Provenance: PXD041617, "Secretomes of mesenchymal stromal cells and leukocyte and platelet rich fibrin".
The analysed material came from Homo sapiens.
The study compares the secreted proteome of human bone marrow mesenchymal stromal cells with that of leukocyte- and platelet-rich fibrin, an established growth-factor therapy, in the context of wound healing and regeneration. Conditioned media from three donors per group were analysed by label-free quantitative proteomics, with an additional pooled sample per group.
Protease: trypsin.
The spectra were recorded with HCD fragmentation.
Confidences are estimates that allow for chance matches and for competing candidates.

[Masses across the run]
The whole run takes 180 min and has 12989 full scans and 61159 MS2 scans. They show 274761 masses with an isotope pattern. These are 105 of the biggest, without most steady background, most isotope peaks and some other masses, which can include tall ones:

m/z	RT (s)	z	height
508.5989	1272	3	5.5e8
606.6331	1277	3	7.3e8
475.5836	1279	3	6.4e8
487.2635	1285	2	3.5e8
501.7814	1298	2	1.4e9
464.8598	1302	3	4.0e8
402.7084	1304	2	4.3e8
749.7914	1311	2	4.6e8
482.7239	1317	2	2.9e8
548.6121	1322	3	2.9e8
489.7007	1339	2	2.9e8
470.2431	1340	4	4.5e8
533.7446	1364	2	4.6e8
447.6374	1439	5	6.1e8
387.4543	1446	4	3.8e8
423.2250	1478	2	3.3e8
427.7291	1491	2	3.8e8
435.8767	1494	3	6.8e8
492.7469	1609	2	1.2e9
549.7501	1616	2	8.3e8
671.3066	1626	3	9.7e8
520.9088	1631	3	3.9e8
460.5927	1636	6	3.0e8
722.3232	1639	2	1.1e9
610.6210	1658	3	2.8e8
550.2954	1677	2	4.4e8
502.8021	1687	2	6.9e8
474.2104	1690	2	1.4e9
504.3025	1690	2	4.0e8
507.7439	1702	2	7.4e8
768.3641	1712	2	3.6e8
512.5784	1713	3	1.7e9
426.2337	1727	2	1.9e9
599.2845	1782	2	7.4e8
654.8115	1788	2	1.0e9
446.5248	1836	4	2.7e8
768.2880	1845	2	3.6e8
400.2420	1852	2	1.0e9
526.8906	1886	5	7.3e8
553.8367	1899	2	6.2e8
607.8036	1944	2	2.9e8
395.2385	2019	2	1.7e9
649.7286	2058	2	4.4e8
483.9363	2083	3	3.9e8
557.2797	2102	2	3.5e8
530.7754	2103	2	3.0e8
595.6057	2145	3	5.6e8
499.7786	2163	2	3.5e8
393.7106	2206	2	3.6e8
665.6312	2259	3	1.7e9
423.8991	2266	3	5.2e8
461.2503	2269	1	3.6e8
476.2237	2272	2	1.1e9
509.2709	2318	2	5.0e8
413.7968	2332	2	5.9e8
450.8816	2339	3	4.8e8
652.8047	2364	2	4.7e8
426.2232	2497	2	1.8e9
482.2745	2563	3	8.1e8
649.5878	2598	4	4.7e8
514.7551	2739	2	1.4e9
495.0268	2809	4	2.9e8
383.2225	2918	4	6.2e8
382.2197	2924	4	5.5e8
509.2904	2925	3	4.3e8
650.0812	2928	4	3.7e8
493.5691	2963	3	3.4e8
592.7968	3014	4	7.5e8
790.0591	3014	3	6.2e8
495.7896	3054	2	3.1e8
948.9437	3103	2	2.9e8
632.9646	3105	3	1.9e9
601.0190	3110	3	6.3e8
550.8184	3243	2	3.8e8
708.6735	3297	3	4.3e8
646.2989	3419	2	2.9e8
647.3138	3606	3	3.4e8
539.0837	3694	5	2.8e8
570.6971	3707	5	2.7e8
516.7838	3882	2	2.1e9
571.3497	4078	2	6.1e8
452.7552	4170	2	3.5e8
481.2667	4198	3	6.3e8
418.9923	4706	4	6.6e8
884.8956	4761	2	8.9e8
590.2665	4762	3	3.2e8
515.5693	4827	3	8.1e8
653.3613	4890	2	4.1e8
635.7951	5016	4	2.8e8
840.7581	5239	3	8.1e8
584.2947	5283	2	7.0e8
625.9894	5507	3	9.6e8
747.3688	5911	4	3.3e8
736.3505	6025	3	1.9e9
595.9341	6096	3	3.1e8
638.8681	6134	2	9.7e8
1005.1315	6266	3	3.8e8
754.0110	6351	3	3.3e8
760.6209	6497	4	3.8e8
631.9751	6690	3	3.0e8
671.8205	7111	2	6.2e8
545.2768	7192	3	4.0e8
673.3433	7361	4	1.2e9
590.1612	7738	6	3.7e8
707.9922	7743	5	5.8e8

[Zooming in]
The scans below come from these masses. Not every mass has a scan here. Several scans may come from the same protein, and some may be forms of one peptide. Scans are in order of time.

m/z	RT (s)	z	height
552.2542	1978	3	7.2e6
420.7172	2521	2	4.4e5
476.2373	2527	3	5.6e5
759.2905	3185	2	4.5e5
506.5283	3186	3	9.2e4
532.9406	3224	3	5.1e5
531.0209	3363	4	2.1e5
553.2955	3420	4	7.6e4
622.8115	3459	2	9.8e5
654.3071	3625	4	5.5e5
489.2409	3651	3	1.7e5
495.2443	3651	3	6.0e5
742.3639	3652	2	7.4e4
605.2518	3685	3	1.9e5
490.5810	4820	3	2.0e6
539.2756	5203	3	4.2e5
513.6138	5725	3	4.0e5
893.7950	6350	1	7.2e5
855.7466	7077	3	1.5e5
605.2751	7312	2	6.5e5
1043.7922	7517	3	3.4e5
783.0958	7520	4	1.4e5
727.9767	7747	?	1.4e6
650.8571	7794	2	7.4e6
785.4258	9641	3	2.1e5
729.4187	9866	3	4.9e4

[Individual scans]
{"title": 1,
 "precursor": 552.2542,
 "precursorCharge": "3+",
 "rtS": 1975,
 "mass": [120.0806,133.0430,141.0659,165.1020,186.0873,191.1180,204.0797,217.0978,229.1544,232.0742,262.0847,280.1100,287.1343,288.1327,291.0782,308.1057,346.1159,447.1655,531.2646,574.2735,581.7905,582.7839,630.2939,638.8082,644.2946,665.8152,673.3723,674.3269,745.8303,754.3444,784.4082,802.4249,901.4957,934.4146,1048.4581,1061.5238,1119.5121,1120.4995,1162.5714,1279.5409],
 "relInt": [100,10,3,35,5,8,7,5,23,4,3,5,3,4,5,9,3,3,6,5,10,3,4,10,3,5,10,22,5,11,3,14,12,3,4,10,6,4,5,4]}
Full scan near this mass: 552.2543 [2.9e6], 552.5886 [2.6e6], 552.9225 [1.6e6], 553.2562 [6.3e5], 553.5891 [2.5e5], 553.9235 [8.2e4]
First choice: FC[+57.0215]ANTC[+57.0215]VEC[+57.0215]RKPI (0.99)
Source protein: Four and a half LIM domains protein 1 (FHL1, Q13642)
Ion assignments: 120.0806 = immonium F, 133.0430 = immonium C(cam), 186.0873 = internal-AN, 204.0797 = internal-C[+57.0215]A-CO, 229.1544 = y2, 232.0742 = internal-C[+57.0215]A, 262.0847 = internal-TC[+57.0215], 280.1100 = a2, 287.1343 = internal-ANT, 308.1057 = b2, 346.1159 = internal-C[+57.0215]AN, 447.1655 = internal-C[+57.0215]ANT, 531.2646 = y8^2, 574.2735 = internal-EC[+57.0215]RK, 581.7905 = y9^2, 630.2939 = y10-NH3^2, 638.8082 = y10^2, 665.8152 = y11-NH3^2, 674.3269 = y11^2, 745.8303 = y12-NH3^2, 754.3444 = y12^2, 784.4082 = y6-H2O, 802.4249 = y6, 901.4957 = y7, 1061.5238 = y8, 1162.5714 = y9

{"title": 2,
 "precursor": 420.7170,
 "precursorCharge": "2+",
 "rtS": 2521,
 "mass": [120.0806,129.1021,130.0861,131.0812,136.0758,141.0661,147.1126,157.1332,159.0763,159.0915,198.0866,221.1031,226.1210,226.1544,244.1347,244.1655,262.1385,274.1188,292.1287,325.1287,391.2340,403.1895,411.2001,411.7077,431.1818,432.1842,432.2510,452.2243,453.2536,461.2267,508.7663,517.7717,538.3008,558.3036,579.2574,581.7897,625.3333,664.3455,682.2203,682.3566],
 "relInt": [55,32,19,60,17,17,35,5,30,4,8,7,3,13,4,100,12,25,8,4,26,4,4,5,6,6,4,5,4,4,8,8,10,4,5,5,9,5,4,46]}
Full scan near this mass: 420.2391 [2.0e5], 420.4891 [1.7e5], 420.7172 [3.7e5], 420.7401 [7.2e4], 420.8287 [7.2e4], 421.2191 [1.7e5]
First choice: GTGSFFPK (0.99)
Source protein: Four and a half LIM domains protein 1 (FHL1, Q13642)
Ion assignments: 120.0806 = immonium F, 129.1021 = y1-H2O, 130.0861 = y1-NH3, 131.0812 = a2, 141.0661 = b2-H2O, 147.1126 = y1, 159.0763 = b2, 198.0866 = b3-H2O, 226.1544 = y2-H2O, 244.1655 = y2, 274.1188 = internal-GSF-H2O, 292.1287 = internal-GSF, 391.2340 = y3, 411.7077 = p-H2O^2, 432.1842 = b5-H2O, 538.3008 = y4, 579.2574 = b6-H2O, 625.3333 = y5, 664.3455 = y6-H2O, 682.3566 = y6

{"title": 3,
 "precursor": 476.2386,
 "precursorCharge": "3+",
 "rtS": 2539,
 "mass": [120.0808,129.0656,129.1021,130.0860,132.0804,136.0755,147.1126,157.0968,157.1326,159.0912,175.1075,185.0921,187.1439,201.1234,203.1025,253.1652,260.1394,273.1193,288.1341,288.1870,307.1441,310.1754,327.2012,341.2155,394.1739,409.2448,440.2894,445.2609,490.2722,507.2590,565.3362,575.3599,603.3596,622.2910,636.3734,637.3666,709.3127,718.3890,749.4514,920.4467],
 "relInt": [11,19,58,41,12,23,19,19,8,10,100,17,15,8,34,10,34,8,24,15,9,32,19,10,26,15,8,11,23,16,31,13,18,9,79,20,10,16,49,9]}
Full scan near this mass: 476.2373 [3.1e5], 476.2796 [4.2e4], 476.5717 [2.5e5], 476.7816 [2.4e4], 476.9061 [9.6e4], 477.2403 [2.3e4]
First choice: LRYGLDSDLSC[+57.0215]K (0.99)
Source protein: Pigment epithelium-derived factor (SERPINF1, P36955)
Ion assignments: 129.1021 = y1-H2O, 130.0860 = y1-NH3, 136.0755 = immonium Y, 147.1126 = y1, 253.1652 = b2-NH3, 307.1441 = y2, 394.1739 = y3, 490.2722 = b4, 507.2590 = y4, 603.3596 = b5, 622.2910 = y5, 709.3127 = y6, 718.3890 = b6, 920.4467 = b8

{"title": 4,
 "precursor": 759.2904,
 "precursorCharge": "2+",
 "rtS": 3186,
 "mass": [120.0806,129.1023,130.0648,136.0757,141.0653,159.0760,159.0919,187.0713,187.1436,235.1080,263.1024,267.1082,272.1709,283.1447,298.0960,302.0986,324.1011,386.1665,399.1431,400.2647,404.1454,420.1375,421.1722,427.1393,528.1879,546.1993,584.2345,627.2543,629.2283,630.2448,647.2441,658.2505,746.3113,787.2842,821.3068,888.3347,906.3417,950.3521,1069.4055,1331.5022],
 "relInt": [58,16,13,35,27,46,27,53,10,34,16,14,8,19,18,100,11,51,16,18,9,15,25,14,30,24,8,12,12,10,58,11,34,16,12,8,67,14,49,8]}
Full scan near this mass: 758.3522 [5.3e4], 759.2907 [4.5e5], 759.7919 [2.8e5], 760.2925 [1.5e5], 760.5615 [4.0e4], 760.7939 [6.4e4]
First choice: GEDFYC[+57.0215]VTC[+57.0215]HET (0.99)
Source protein: Four and a half LIM domains protein 1 (FHL1, Q13642)
Ion assignments: 120.0806 = immonium F, 136.0757 = immonium Y, 159.0760 = a2, 187.0713 = b2, 235.1080 = internal-DF-CO, 263.1024 = internal-DF, 267.1082 = internal-HE, 298.0960 = internal-C[+57.0215]H, 302.0986 = b3, 324.1011 = internal-YC[+57.0215], 386.1665 = y3, 399.1431 = internal-TC[+57.0215]H, 427.1393 = internal-C[+57.0215]HE, 528.1879 = y4-H2O, 546.1993 = y4, 629.2283 = y5-H2O, 647.2441 = y5, 746.3113 = y6, 888.3347 = y7-H2O, 906.3417 = y7, 1069.4055 = y8, 1331.5022 = y10

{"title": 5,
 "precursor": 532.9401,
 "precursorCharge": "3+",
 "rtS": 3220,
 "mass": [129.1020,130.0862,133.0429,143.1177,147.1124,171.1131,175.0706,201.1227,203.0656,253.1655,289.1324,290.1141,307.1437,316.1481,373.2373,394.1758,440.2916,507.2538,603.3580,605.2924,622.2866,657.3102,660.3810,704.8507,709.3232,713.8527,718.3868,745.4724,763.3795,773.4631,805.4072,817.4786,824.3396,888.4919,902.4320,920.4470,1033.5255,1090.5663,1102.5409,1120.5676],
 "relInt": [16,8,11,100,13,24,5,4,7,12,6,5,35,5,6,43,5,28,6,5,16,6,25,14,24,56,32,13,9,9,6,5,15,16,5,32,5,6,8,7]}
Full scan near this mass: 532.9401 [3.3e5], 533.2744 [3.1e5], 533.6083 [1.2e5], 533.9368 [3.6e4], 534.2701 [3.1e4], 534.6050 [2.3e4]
Relative to scan 3, the neutral mass is about 170.10 Da heavier. Shared peaks include that scan's y1, y2, y3, y4, y5 and y6. Shifted by that mass: scan 3's b4 to 660.3810 (b6 here), b5 to 773.4631 (b7 here), b6 to 888.4919 (b8 here), b8 to 1090.5663 (b10 here).
First choice: AVLRYGLDSDLSC[+57.0215]K (0.99)
Source protein: Pigment epithelium-derived factor (SERPINF1, P36955)
Ion assignments: 129.1020 = y1-H2O, 130.0862 = y1-NH3, 133.0429 = immonium C(cam), 143.1177 = a2, 147.1124 = y1, 171.1131 = b2, 175.0706 = internal-DS-CO, 201.1227 = internal-LS, 203.0656 = internal-DS, 289.1324 = y2-H2O, 290.1141 = y2-NH3, 307.1437 = y2, 316.1481 = internal-LDS, 394.1758 = y3, 440.2916 = b4, 507.2538 = y4, 603.3580 = b5, 622.2866 = y5, 657.3102 = y11^2, 660.3810 = b6, 704.8507 = y12-H2O^2, 709.3232 = y6, 713.8527 = y12^2, 745.4724 = a7, 763.3795 = y13^2, 773.4631 = b7, 824.3396 = y7, 888.4919 = b8, 1090.5663 = b10

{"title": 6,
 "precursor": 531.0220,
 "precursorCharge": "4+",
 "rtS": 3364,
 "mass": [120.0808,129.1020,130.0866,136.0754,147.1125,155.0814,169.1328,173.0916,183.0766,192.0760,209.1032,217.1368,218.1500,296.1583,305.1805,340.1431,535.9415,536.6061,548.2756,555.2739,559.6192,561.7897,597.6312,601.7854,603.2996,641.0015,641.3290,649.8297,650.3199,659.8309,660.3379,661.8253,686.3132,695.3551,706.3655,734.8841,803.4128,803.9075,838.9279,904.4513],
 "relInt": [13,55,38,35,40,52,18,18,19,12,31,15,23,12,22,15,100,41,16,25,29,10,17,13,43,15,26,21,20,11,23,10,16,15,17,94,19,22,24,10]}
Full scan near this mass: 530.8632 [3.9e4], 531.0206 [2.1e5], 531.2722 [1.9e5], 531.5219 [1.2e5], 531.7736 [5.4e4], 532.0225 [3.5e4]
First choice: EALMAHGLGNRVSVMSYSAK (0.99)
Source protein: Delta-aminolevulinic acid dehydratase (ALAD, P13716)
Ion assignments: 129.1020 = y1-H2O, 130.0866 = y1-NH3, 136.0754 = immonium Y, 147.1125 = y1, 173.0916 = a2, 183.0766 = b2-H2O, 209.1032 = internal-AH, 218.1500 = y2, 296.1583 = b3-H2O, 305.1805 = y3, 340.1431 = internal-MAH, 535.9415 = y15^3, 555.2739 = y5, 559.6192 = y16^3, 603.2996 = y17^3, 641.0015 = y18^3, 649.8297 = y12^2, 659.8309 = b13-H2O^2, 660.3379 = b13-NH3^2, 686.3132 = y6, 706.3655 = y13^2, 734.8841 = y14^2, 803.4128 = y15^2, 803.9075 = y15^2 isotope, 838.9279 = y16^2, 904.4513 = y17^2

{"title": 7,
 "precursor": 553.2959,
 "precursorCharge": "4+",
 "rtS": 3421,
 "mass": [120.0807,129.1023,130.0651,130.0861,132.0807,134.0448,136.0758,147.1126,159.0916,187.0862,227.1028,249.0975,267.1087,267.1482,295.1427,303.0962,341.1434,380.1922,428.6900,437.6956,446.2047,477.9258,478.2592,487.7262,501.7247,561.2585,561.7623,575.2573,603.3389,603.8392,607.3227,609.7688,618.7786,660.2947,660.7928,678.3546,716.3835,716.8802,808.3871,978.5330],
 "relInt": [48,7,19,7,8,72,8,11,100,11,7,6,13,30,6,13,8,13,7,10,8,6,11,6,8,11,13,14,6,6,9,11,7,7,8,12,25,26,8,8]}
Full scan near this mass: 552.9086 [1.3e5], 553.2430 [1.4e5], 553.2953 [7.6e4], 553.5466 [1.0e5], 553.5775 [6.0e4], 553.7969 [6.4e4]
First choice: EHLVQATPENLQEARTFVK (0.90)
Source protein: Inter-alpha-trypsin inhibitor heavy chain H3 (ITIH3, Q06033)
Ion assignments: 120.0807 = immonium F, 129.1023 = y1-H2O, 130.0861 = y1-NH3, 147.1126 = y1, 249.0975 = b2-H2O, 267.1087 = b2, 341.1434 = internal-PEN, 380.1922 = b3, 477.9258 = y12^3, 478.2592 = y12^3 isotope, 603.3389 = y10^2, 603.8392 = y10^2 isotope, 607.3227 = b5, 678.3546 = b6, 716.3835 = y12^2, 716.8802 = y12^2 isotope, 978.5330 = y8

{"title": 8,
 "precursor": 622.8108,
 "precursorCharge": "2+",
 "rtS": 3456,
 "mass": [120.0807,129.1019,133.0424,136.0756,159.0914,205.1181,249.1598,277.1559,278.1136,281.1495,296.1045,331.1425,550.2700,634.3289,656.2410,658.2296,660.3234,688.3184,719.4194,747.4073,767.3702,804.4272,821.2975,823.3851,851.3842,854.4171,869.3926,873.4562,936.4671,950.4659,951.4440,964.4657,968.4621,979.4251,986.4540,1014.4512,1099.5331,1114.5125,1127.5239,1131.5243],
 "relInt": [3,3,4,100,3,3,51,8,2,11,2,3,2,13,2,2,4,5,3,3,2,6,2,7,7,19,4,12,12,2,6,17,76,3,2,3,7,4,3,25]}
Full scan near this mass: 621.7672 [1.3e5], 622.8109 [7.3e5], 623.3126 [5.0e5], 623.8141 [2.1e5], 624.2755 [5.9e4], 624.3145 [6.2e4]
First choice: no reliable match

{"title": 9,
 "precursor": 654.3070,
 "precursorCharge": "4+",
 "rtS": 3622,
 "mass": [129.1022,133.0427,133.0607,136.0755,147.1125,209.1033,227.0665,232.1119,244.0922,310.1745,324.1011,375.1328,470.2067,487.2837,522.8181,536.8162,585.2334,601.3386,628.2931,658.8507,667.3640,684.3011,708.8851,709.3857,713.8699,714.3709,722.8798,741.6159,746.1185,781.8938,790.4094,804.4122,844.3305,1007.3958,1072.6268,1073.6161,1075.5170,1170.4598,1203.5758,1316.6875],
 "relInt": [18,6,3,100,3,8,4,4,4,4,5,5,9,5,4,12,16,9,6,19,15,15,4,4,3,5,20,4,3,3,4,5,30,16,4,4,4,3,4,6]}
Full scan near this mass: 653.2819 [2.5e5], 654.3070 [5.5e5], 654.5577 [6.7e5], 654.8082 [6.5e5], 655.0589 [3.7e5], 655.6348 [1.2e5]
First choice: KLAGQRFTAVEDQYYC[+57.0215]VDC[+57.0215]YK (0.99)
Source protein: Four and a half LIM domains protein 1 (FHL1, Q13642)
Ion assignments: 129.1022 = y1-H2O, 133.0427 = immonium C(cam), 136.0755 = immonium Y, 147.1125 = y1, 244.0922 = internal-DQ, 310.1745 = y2, 324.1011 = internal-YC[+57.0215], 375.1328 = internal-C[+57.0215]VD, 470.2067 = y3, 487.2837 = b9^2, 536.8162 = b10^2, 585.2334 = y4, 601.3386 = b11^2, 658.8507 = b12^2, 684.3011 = y5, 713.8699 = b13-H2O^2, 714.3709 = b13-NH3^2, 722.8798 = b13^2, 804.4122 = b14^2, 844.3305 = y6, 1007.3958 = y7, 1072.6268 = b10, 1170.4598 = y8, 1316.6875 = b12

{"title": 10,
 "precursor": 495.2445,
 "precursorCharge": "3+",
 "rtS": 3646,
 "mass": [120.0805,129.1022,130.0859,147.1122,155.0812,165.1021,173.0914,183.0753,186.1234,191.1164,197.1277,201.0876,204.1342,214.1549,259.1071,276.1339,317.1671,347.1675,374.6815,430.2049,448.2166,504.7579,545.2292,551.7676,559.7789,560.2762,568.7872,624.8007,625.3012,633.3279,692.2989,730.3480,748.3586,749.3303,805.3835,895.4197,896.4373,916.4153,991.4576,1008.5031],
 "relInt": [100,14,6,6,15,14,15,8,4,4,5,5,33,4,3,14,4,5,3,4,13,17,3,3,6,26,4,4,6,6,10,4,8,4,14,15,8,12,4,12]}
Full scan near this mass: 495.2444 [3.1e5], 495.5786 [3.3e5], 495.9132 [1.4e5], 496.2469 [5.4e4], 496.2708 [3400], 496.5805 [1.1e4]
First choice: EAFQLFDRTGDGK (0.99)
Source protein: Myosin light polypeptide 6 (MYL6, P60660)
Ion assignments: 120.0805 = immonium F, 129.1022 = y1-H2O, 130.0859 = y1-NH3, 147.1122 = y1, 173.0914 = a2, 183.0753 = b2-H2O, 186.1234 = y2-H2O, 201.0876 = b2, 204.1342 = y2, 276.1339 = internal-FQ, 317.1671 = y6^2, 347.1675 = internal-AFQ, 374.6815 = y7^2, 430.2049 = internal-DRTG, 448.2166 = y8^2, 504.7579 = y9^2, 559.7789 = y10-H2O^2, 560.2762 = y10-NH3^2, 568.7872 = y10^2, 633.3279 = y6, 730.3480 = y7-H2O, 748.3586 = y7, 895.4197 = y8, 1008.5031 = y9

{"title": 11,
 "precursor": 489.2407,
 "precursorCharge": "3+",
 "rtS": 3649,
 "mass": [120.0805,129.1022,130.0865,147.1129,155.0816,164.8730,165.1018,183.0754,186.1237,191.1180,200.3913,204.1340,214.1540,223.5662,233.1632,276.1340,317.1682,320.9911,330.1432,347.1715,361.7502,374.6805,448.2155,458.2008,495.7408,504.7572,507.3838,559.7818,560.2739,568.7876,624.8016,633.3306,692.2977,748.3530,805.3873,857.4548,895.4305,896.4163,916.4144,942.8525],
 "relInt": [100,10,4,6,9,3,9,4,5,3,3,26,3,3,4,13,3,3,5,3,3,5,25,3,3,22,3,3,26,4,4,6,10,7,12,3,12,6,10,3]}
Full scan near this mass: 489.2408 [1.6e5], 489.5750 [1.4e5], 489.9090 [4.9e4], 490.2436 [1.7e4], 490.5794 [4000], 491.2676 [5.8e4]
Against scan 10, the neutral mass is about 18.01 Da lighter. Shared peaks include scan 10's y6, y6^2, y7, y7^2, y8, y8^2, y9^2 and y10^2. Moved by the same mass: that scan's b2 to 183.0754.
First choice: [-18.0106]-EAFQLFDRTGDGK (0.70)
Source protein: Myosin light polypeptide 6 (MYL6, P60660), if the peptide is right
Ion assignments: 120.0805 = immonium F, 129.1022 = y1-H2O, 130.0865 = y1-NH3, 147.1129 = y1, 155.0816 = a2, 183.0754 = b2, 186.1237 = y2-H2O, 204.1340 = y2, 276.1340 = internal-FQ, 317.1682 = y6^2, 330.1432 = b3, 347.1715 = internal-AFQ, 374.6805 = y7^2, 448.2155 = y8^2, 458.2008 = b4, 504.7572 = y9^2, 559.7818 = y10-H2O^2, 560.2739 = y10-NH3^2, 568.7876 = y10^2, 633.3306 = y6, 748.3530 = y7, 895.4305 = y8

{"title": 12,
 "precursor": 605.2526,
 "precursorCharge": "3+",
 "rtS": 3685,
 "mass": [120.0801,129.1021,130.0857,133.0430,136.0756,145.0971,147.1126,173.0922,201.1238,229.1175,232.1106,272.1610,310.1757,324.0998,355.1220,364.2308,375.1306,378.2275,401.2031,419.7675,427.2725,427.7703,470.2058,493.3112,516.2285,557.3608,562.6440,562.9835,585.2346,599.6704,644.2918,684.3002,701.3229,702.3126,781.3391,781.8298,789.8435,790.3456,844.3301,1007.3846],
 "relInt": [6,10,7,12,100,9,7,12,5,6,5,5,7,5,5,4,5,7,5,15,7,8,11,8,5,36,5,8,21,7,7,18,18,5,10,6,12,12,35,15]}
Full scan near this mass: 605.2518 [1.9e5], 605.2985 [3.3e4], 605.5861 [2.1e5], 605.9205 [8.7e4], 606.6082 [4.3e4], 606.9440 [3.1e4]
Compared with scan 9, this peptide measures about 800.46 Da lighter. Recurring here: scan 9's y1, y2, y3, y4, y5, y6 and y7. Shifted by that mass: scan 9's b10 to 272.1610 (b3 here), b12 to 516.2285 (b5 here).
First choice: TAVEDQYYC[+57.0215]VDC[+57.0215]YK (0.99)
Source protein: Four and a half LIM domains protein 1 (FHL1, Q13642)
Ion assignments: 129.1021 = y1-H2O, 130.0857 = y1-NH3, 133.0430 = immonium C(cam), 136.0756 = immonium Y, 145.0971 = a2, 147.1126 = y1, 173.0922 = b2, 201.1238 = internal-VE-CO, 229.1175 = internal-VE, 272.1610 = b3, 310.1757 = y2, 324.0998 = internal-YC[+57.0215], 375.1306 = internal-C[+57.0215]VD, 401.2031 = b4, 470.2058 = y3, 516.2285 = b5, 585.2346 = y4, 644.2918 = b6, 684.3002 = y5, 844.3301 = y6, 1007.3846 = y7

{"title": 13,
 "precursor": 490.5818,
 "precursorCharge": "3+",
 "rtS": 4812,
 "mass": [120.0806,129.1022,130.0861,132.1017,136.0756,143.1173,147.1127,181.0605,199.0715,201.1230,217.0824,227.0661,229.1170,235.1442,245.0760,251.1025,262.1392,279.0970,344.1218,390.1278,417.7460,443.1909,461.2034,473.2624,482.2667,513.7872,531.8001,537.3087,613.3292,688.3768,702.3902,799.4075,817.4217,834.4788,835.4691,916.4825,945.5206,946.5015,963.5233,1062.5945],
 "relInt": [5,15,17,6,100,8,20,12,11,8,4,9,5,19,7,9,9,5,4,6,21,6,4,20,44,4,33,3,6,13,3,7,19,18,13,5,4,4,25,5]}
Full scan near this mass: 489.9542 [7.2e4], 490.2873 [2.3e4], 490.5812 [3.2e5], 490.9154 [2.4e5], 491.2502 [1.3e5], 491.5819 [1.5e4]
First choice: EDYVEGLRVFDK (0.99)
Source protein: Myosin light polypeptide 6 (MYL6, P60660)
Ion assignments: 120.0806 = immonium F, 129.1022 = y1-H2O, 130.0861 = y1-NH3, 136.0756 = immonium Y, 147.1127 = y1, 201.1230 = internal-VE-CO, 217.0824 = a2, 227.0661 = b2-H2O, 229.1170 = internal-VE, 245.0760 = b2, 251.1025 = internal-DY-CO, 262.1392 = y2, 279.0970 = internal-DY, 390.1278 = b3-H2O, 417.7460 = y7^2, 473.2624 = y8-H2O^2, 482.2667 = y8^2, 531.8001 = y9^2, 613.3292 = y10^2, 834.4788 = y7, 945.5206 = y8-H2O, 946.5015 = y8-NH3, 963.5233 = y8, 1062.5945 = y9

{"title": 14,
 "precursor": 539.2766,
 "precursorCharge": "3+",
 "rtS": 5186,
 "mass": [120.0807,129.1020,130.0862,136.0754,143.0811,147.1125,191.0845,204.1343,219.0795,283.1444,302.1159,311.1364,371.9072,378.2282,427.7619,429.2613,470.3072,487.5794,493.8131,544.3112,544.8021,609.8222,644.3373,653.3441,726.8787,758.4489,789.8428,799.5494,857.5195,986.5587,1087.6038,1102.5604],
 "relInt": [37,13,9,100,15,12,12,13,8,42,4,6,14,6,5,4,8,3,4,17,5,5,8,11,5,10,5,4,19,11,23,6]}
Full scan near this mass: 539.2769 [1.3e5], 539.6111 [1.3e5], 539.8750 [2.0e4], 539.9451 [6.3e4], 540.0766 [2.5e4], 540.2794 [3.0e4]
First choice: YFSMTEVDRLGIGK (0.99)
Source protein: Arginase-1 (ARG1, P05089)
Ion assignments: 120.0807 = immonium F, 129.1020 = y1-H2O, 130.0862 = y1-NH3, 136.0754 = immonium Y, 147.1125 = y1, 191.0845 = internal-SM-CO, 204.1343 = y2, 219.0795 = internal-SM, 283.1444 = a2, 311.1364 = b2, 429.2613 = y8^2, 544.3112 = y10^2, 609.8222 = y11^2, 644.3373 = y12-H2O^2, 653.3441 = y12^2, 726.8787 = y13^2, 758.4489 = y7, 857.5195 = y8, 986.5587 = y9, 1087.6038 = y10

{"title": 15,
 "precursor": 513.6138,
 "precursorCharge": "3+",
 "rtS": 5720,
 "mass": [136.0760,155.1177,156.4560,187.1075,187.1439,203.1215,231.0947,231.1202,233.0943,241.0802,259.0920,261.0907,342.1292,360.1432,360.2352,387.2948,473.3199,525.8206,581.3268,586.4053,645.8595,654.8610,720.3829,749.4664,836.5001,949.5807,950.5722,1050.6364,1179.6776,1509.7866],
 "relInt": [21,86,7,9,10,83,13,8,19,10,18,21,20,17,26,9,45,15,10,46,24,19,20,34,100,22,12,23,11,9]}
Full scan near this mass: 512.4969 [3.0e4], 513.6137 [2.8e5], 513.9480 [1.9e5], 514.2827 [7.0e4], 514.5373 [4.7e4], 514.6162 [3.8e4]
First choice: VMEETLSYLLGRK (0.99)
Source protein: Arginase-1 (ARG1, P05089)
Ion assignments: 136.0760 = immonium Y, 203.1215 = a2, 231.1202 = b2, 233.0943 = internal-ME-CO, 241.0802 = internal-EE-H2O, 259.0920 = internal-EE, 261.0907 = internal-ME, 342.1292 = internal-EET-H2O, 360.1432 = internal-EET, 360.2352 = y3, 473.3199 = y4, 525.8206 = y9^2, 586.4053 = y5, 645.8595 = y11-H2O^2, 654.8610 = y11^2, 720.3829 = y12^2, 749.4664 = y6, 836.5001 = y7, 949.5807 = y8, 1050.6364 = y9, 1179.6776 = y10

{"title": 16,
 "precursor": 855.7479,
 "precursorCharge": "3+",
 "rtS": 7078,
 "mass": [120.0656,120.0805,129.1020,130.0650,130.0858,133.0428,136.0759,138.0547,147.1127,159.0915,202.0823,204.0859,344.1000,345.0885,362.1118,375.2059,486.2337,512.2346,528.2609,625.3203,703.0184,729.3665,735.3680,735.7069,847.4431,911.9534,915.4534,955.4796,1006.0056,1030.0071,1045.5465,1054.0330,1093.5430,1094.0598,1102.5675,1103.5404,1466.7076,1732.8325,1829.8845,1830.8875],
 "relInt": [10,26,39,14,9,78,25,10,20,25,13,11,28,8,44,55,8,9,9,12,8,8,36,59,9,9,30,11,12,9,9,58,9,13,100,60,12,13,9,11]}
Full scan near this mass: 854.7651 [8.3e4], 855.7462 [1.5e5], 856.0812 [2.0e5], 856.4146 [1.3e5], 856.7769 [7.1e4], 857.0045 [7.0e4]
First choice: NSC[+57.0215]PPTSELLGTSDRLFWEPMK (0.90)
Source protein: Glutathione peroxidase 3 (GPX3, P22352)
Ion assignments: 120.0805 = immonium F, 129.1020 = y1-H2O, 130.0858 = y1-NH3, 133.0428 = immonium C(cam), 147.1127 = y1, 159.0915 = immonium W, 202.0823 = b2, 344.1000 = b3-H2O, 345.0885 = b3-NH3, 362.1118 = b3, 375.2059 = y3, 486.2337 = y4-H2O, 512.2346 = internal-PPTSE, 625.3203 = internal-PPTSEL, 735.3680 = y19^3, 735.7069 = y19^3 isotope, 1054.0330 = y18^2, 1093.5430 = y19-H2O^2, 1466.7076 = y12

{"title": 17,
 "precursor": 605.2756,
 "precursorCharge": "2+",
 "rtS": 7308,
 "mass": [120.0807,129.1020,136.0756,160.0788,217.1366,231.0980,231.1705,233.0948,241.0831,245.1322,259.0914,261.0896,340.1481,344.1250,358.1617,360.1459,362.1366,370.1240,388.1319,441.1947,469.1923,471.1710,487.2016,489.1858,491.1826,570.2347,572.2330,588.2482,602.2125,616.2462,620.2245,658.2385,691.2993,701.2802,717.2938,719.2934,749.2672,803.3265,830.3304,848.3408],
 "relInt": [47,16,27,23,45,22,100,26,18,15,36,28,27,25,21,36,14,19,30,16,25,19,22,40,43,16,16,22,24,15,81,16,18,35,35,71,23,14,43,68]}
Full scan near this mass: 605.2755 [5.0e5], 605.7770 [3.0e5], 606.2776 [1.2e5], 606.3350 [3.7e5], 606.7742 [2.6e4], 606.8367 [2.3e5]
First choice: MTEEEVEMLV (0.99)
Source protein: Myosin light polypeptide 6 (MYL6, P60660)
Ion assignments: 217.1366 = internal-ML-CO, 231.0980 = internal-TE, 231.1705 = y2, 233.0948 = b2, 241.0831 = internal-EE-H2O, 245.1322 = internal-ML, 259.0914 = internal-EE, 261.0896 = internal-EM, 340.1481 = internal-EEV-H2O, 344.1250 = b3-H2O, 358.1617 = internal-EEV, 362.1366 = b3, 487.2016 = internal-EEEV, 489.1858 = internal-TEEE, 491.1826 = b4, 602.2125 = b5-H2O, 620.2245 = b5, 691.2993 = a6, 701.2802 = b6-H2O, 719.2934 = b6, 830.3304 = b7-H2O, 848.3408 = b7

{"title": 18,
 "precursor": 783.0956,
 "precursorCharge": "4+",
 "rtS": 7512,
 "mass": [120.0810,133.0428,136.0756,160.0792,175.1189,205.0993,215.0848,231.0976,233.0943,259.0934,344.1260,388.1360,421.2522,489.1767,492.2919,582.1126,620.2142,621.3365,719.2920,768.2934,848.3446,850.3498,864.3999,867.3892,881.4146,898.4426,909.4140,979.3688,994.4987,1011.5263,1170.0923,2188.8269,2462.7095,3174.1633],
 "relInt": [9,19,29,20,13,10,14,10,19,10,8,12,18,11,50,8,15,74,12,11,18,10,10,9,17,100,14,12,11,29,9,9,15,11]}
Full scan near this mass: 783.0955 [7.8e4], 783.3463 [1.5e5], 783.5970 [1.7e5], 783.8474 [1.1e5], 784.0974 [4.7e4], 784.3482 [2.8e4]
Against scan 17, the neutral mass is about 1919.82 Da heavier. Shared peaks include that scan's b2, b6 and b7.
First choice: MTEEEVEMLVAGHEDSNGC[+57.0215]INYEAFVR (0.90)
Source protein: Myosin light polypeptide 6 (MYL6, P60660)
Ion assignments: 120.0810 = immonium F, 133.0428 = immonium C(cam), 136.0756 = immonium Y, 175.1189 = y1, 205.0993 = a2, 215.0848 = b2-H2O, 231.0976 = internal-TE, 233.0943 = b2, 259.0934 = internal-EE, 344.1260 = b3-H2O, 388.1360 = internal-EEE, 421.2522 = y3, 492.2919 = y4, 621.3365 = y5, 719.2920 = b6, 848.3446 = b7, 881.4146 = y7-NH3, 898.4426 = y7, 979.3688 = b8, 994.4987 = y8-NH3, 1011.5263 = y8

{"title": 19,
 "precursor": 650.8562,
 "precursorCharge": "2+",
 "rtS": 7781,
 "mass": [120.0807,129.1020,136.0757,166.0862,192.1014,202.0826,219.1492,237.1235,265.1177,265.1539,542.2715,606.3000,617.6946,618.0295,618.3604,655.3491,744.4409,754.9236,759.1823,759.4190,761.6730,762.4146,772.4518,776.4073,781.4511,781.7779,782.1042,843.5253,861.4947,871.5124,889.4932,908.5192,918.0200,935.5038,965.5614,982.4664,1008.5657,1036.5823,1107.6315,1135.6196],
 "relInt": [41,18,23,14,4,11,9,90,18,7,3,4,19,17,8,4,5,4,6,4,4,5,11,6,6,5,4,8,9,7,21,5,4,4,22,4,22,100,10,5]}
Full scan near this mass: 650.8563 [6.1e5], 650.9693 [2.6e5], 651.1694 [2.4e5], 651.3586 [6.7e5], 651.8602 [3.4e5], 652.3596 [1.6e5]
First choice: no peptide assigned

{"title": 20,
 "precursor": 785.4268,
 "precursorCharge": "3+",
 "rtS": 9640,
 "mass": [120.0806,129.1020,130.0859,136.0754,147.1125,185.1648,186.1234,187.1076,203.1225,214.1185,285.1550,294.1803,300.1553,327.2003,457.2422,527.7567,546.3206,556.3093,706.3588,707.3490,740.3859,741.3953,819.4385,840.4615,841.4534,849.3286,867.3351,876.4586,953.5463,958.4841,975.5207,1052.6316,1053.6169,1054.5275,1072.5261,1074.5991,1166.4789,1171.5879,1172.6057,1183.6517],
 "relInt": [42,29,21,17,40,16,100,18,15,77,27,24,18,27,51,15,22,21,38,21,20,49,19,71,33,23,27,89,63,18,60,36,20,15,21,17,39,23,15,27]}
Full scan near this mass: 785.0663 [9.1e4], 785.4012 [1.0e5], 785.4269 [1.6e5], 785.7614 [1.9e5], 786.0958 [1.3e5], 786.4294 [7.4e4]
First choice: NVIGEGGISSSAVMVLVNAVYFK (0.90)
Source protein: Serpin B7 (SERPINB7, O75635)
Ion assignments: 120.0806 = immonium F, 129.1020 = y1-H2O, 130.0859 = y1-NH3, 136.0754 = immonium Y, 147.1125 = y1, 186.1234 = a2, 214.1185 = b2, 285.1550 = internal-VNA, 294.1803 = y2, 300.1553 = internal-IGE, 327.2003 = b3, 457.2422 = y3, 556.3093 = y4, 740.3859 = b8, 741.3953 = y6, 840.4615 = y7, 953.5463 = y8, 1052.6316 = y9, 1054.5275 = b12-H2O, 1072.5261 = b12, 1171.5879 = b13, 1183.6517 = y10

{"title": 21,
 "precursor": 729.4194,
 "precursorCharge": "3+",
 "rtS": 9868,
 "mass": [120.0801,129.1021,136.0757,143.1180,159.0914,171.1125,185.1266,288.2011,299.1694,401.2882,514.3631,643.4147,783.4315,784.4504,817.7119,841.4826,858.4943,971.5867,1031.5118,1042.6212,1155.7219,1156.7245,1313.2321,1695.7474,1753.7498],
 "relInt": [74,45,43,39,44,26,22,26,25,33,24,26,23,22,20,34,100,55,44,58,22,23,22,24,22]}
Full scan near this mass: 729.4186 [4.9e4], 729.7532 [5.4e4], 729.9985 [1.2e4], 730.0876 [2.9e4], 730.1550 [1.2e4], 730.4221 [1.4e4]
First choice: GLQYAAQEGLLALQSELLRI (0.90)
Source protein: Lipopolysaccharide-binding protein (LBP, P18428)
Ion assignments: 136.0757 = immonium Y, 143.1180 = a2, 171.1125 = b2, 185.1266 = internal-LA, 288.2011 = y2, 299.1694 = b3, 401.2882 = y3, 514.3631 = y4, 643.4147 = y5, 841.4826 = y7-NH3, 858.4943 = y7, 971.5867 = y8, 1031.5118 = b10, 1042.6212 = y9, 1155.7219 = y10, 1156.7245 = y10 isotope

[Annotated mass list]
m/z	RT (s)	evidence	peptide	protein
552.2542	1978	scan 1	FC[+57.0215]ANTC[+57.0215]VEC[+57.0215]RKPI	FHL1
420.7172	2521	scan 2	GTGSFFPK	FHL1
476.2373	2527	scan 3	LRYGLDSDLSC[+57.0215]K	SERPINF1
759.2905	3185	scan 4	GEDFYC[+57.0215]VTC[+57.0215]HET	FHL1
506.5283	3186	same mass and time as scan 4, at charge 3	GEDFYC[+57.0215]VTC[+57.0215]HET	FHL1
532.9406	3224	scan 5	AVLRYGLDSDLSC[+57.0215]K	SERPINF1
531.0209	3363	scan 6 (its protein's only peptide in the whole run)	EALMAHGLGNRVSVMSYSAK	ALAD (rests on one peptide)
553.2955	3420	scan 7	EHLVQATPENLQEARTFVK	ITIH3
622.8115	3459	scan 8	not assigned	-
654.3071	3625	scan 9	KLAGQRFTAVEDQYYC[+57.0215]VDC[+57.0215]YK	FHL1
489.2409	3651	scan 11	[-18.0106]-EAFQLFDRTGDGK (uncertain)	MYL6, if the peptide is right
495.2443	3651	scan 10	EAFQLFDRTGDGK	MYL6
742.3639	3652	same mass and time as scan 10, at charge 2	EAFQLFDRTGDGK	MYL6
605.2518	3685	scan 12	TAVEDQYYC[+57.0215]VDC[+57.0215]YK	FHL1
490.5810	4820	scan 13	EDYVEGLRVFDK	MYL6
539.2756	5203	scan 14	YFSMTEVDRLGIGK	ARG1
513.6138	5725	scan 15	VMEETLSYLLGRK	ARG1
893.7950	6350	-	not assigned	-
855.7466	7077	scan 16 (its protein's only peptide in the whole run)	NSC[+57.0215]PPTSELLGTSDRLFWEPMK	GPX3 (rests on one peptide)
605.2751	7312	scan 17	MTEEEVEMLV	MYL6
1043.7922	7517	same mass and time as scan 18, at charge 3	MTEEEVEMLVAGHEDSNGC[+57.0215]INYEAFVR	MYL6
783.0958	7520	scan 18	MTEEEVEMLVAGHEDSNGC[+57.0215]INYEAFVR	MYL6
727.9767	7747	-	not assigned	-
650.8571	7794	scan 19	not assigned	-
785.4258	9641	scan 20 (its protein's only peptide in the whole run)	NVIGEGGISSSAVMVLVNAVYFK	SERPINB7 (rests on one peptide)
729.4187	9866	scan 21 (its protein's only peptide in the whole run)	GLQYAAQEGLLALQSELLRI	LBP (rests on one peptide)

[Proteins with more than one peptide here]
- Scans 1, 2, 4, 9 and 12: 5 peptides of Four and a half LIM domains protein 1 (FHL1, Q13642). These scans cover residues 35-47, 137-156 and 194-214 of its 323 residues.
- Scans 3 and 5: 2 peptides of Pigment epithelium-derived factor (SERPINF1, P36955). These scans cover residues 249-262 of its 418 residues.
- Scans 10, 13, 17 and 18: 4 peptides of Myosin light polypeptide 6 (MYL6, P60660). These scans cover residues 14-26, 87-98 and 120-146 of its 151 residues. Scan 11 may belong here too.
- Scans 14 and 15: 2 peptides of Arginase-1 (ARG1, P05089). These scans cover residues 197-223 of its 322 residues.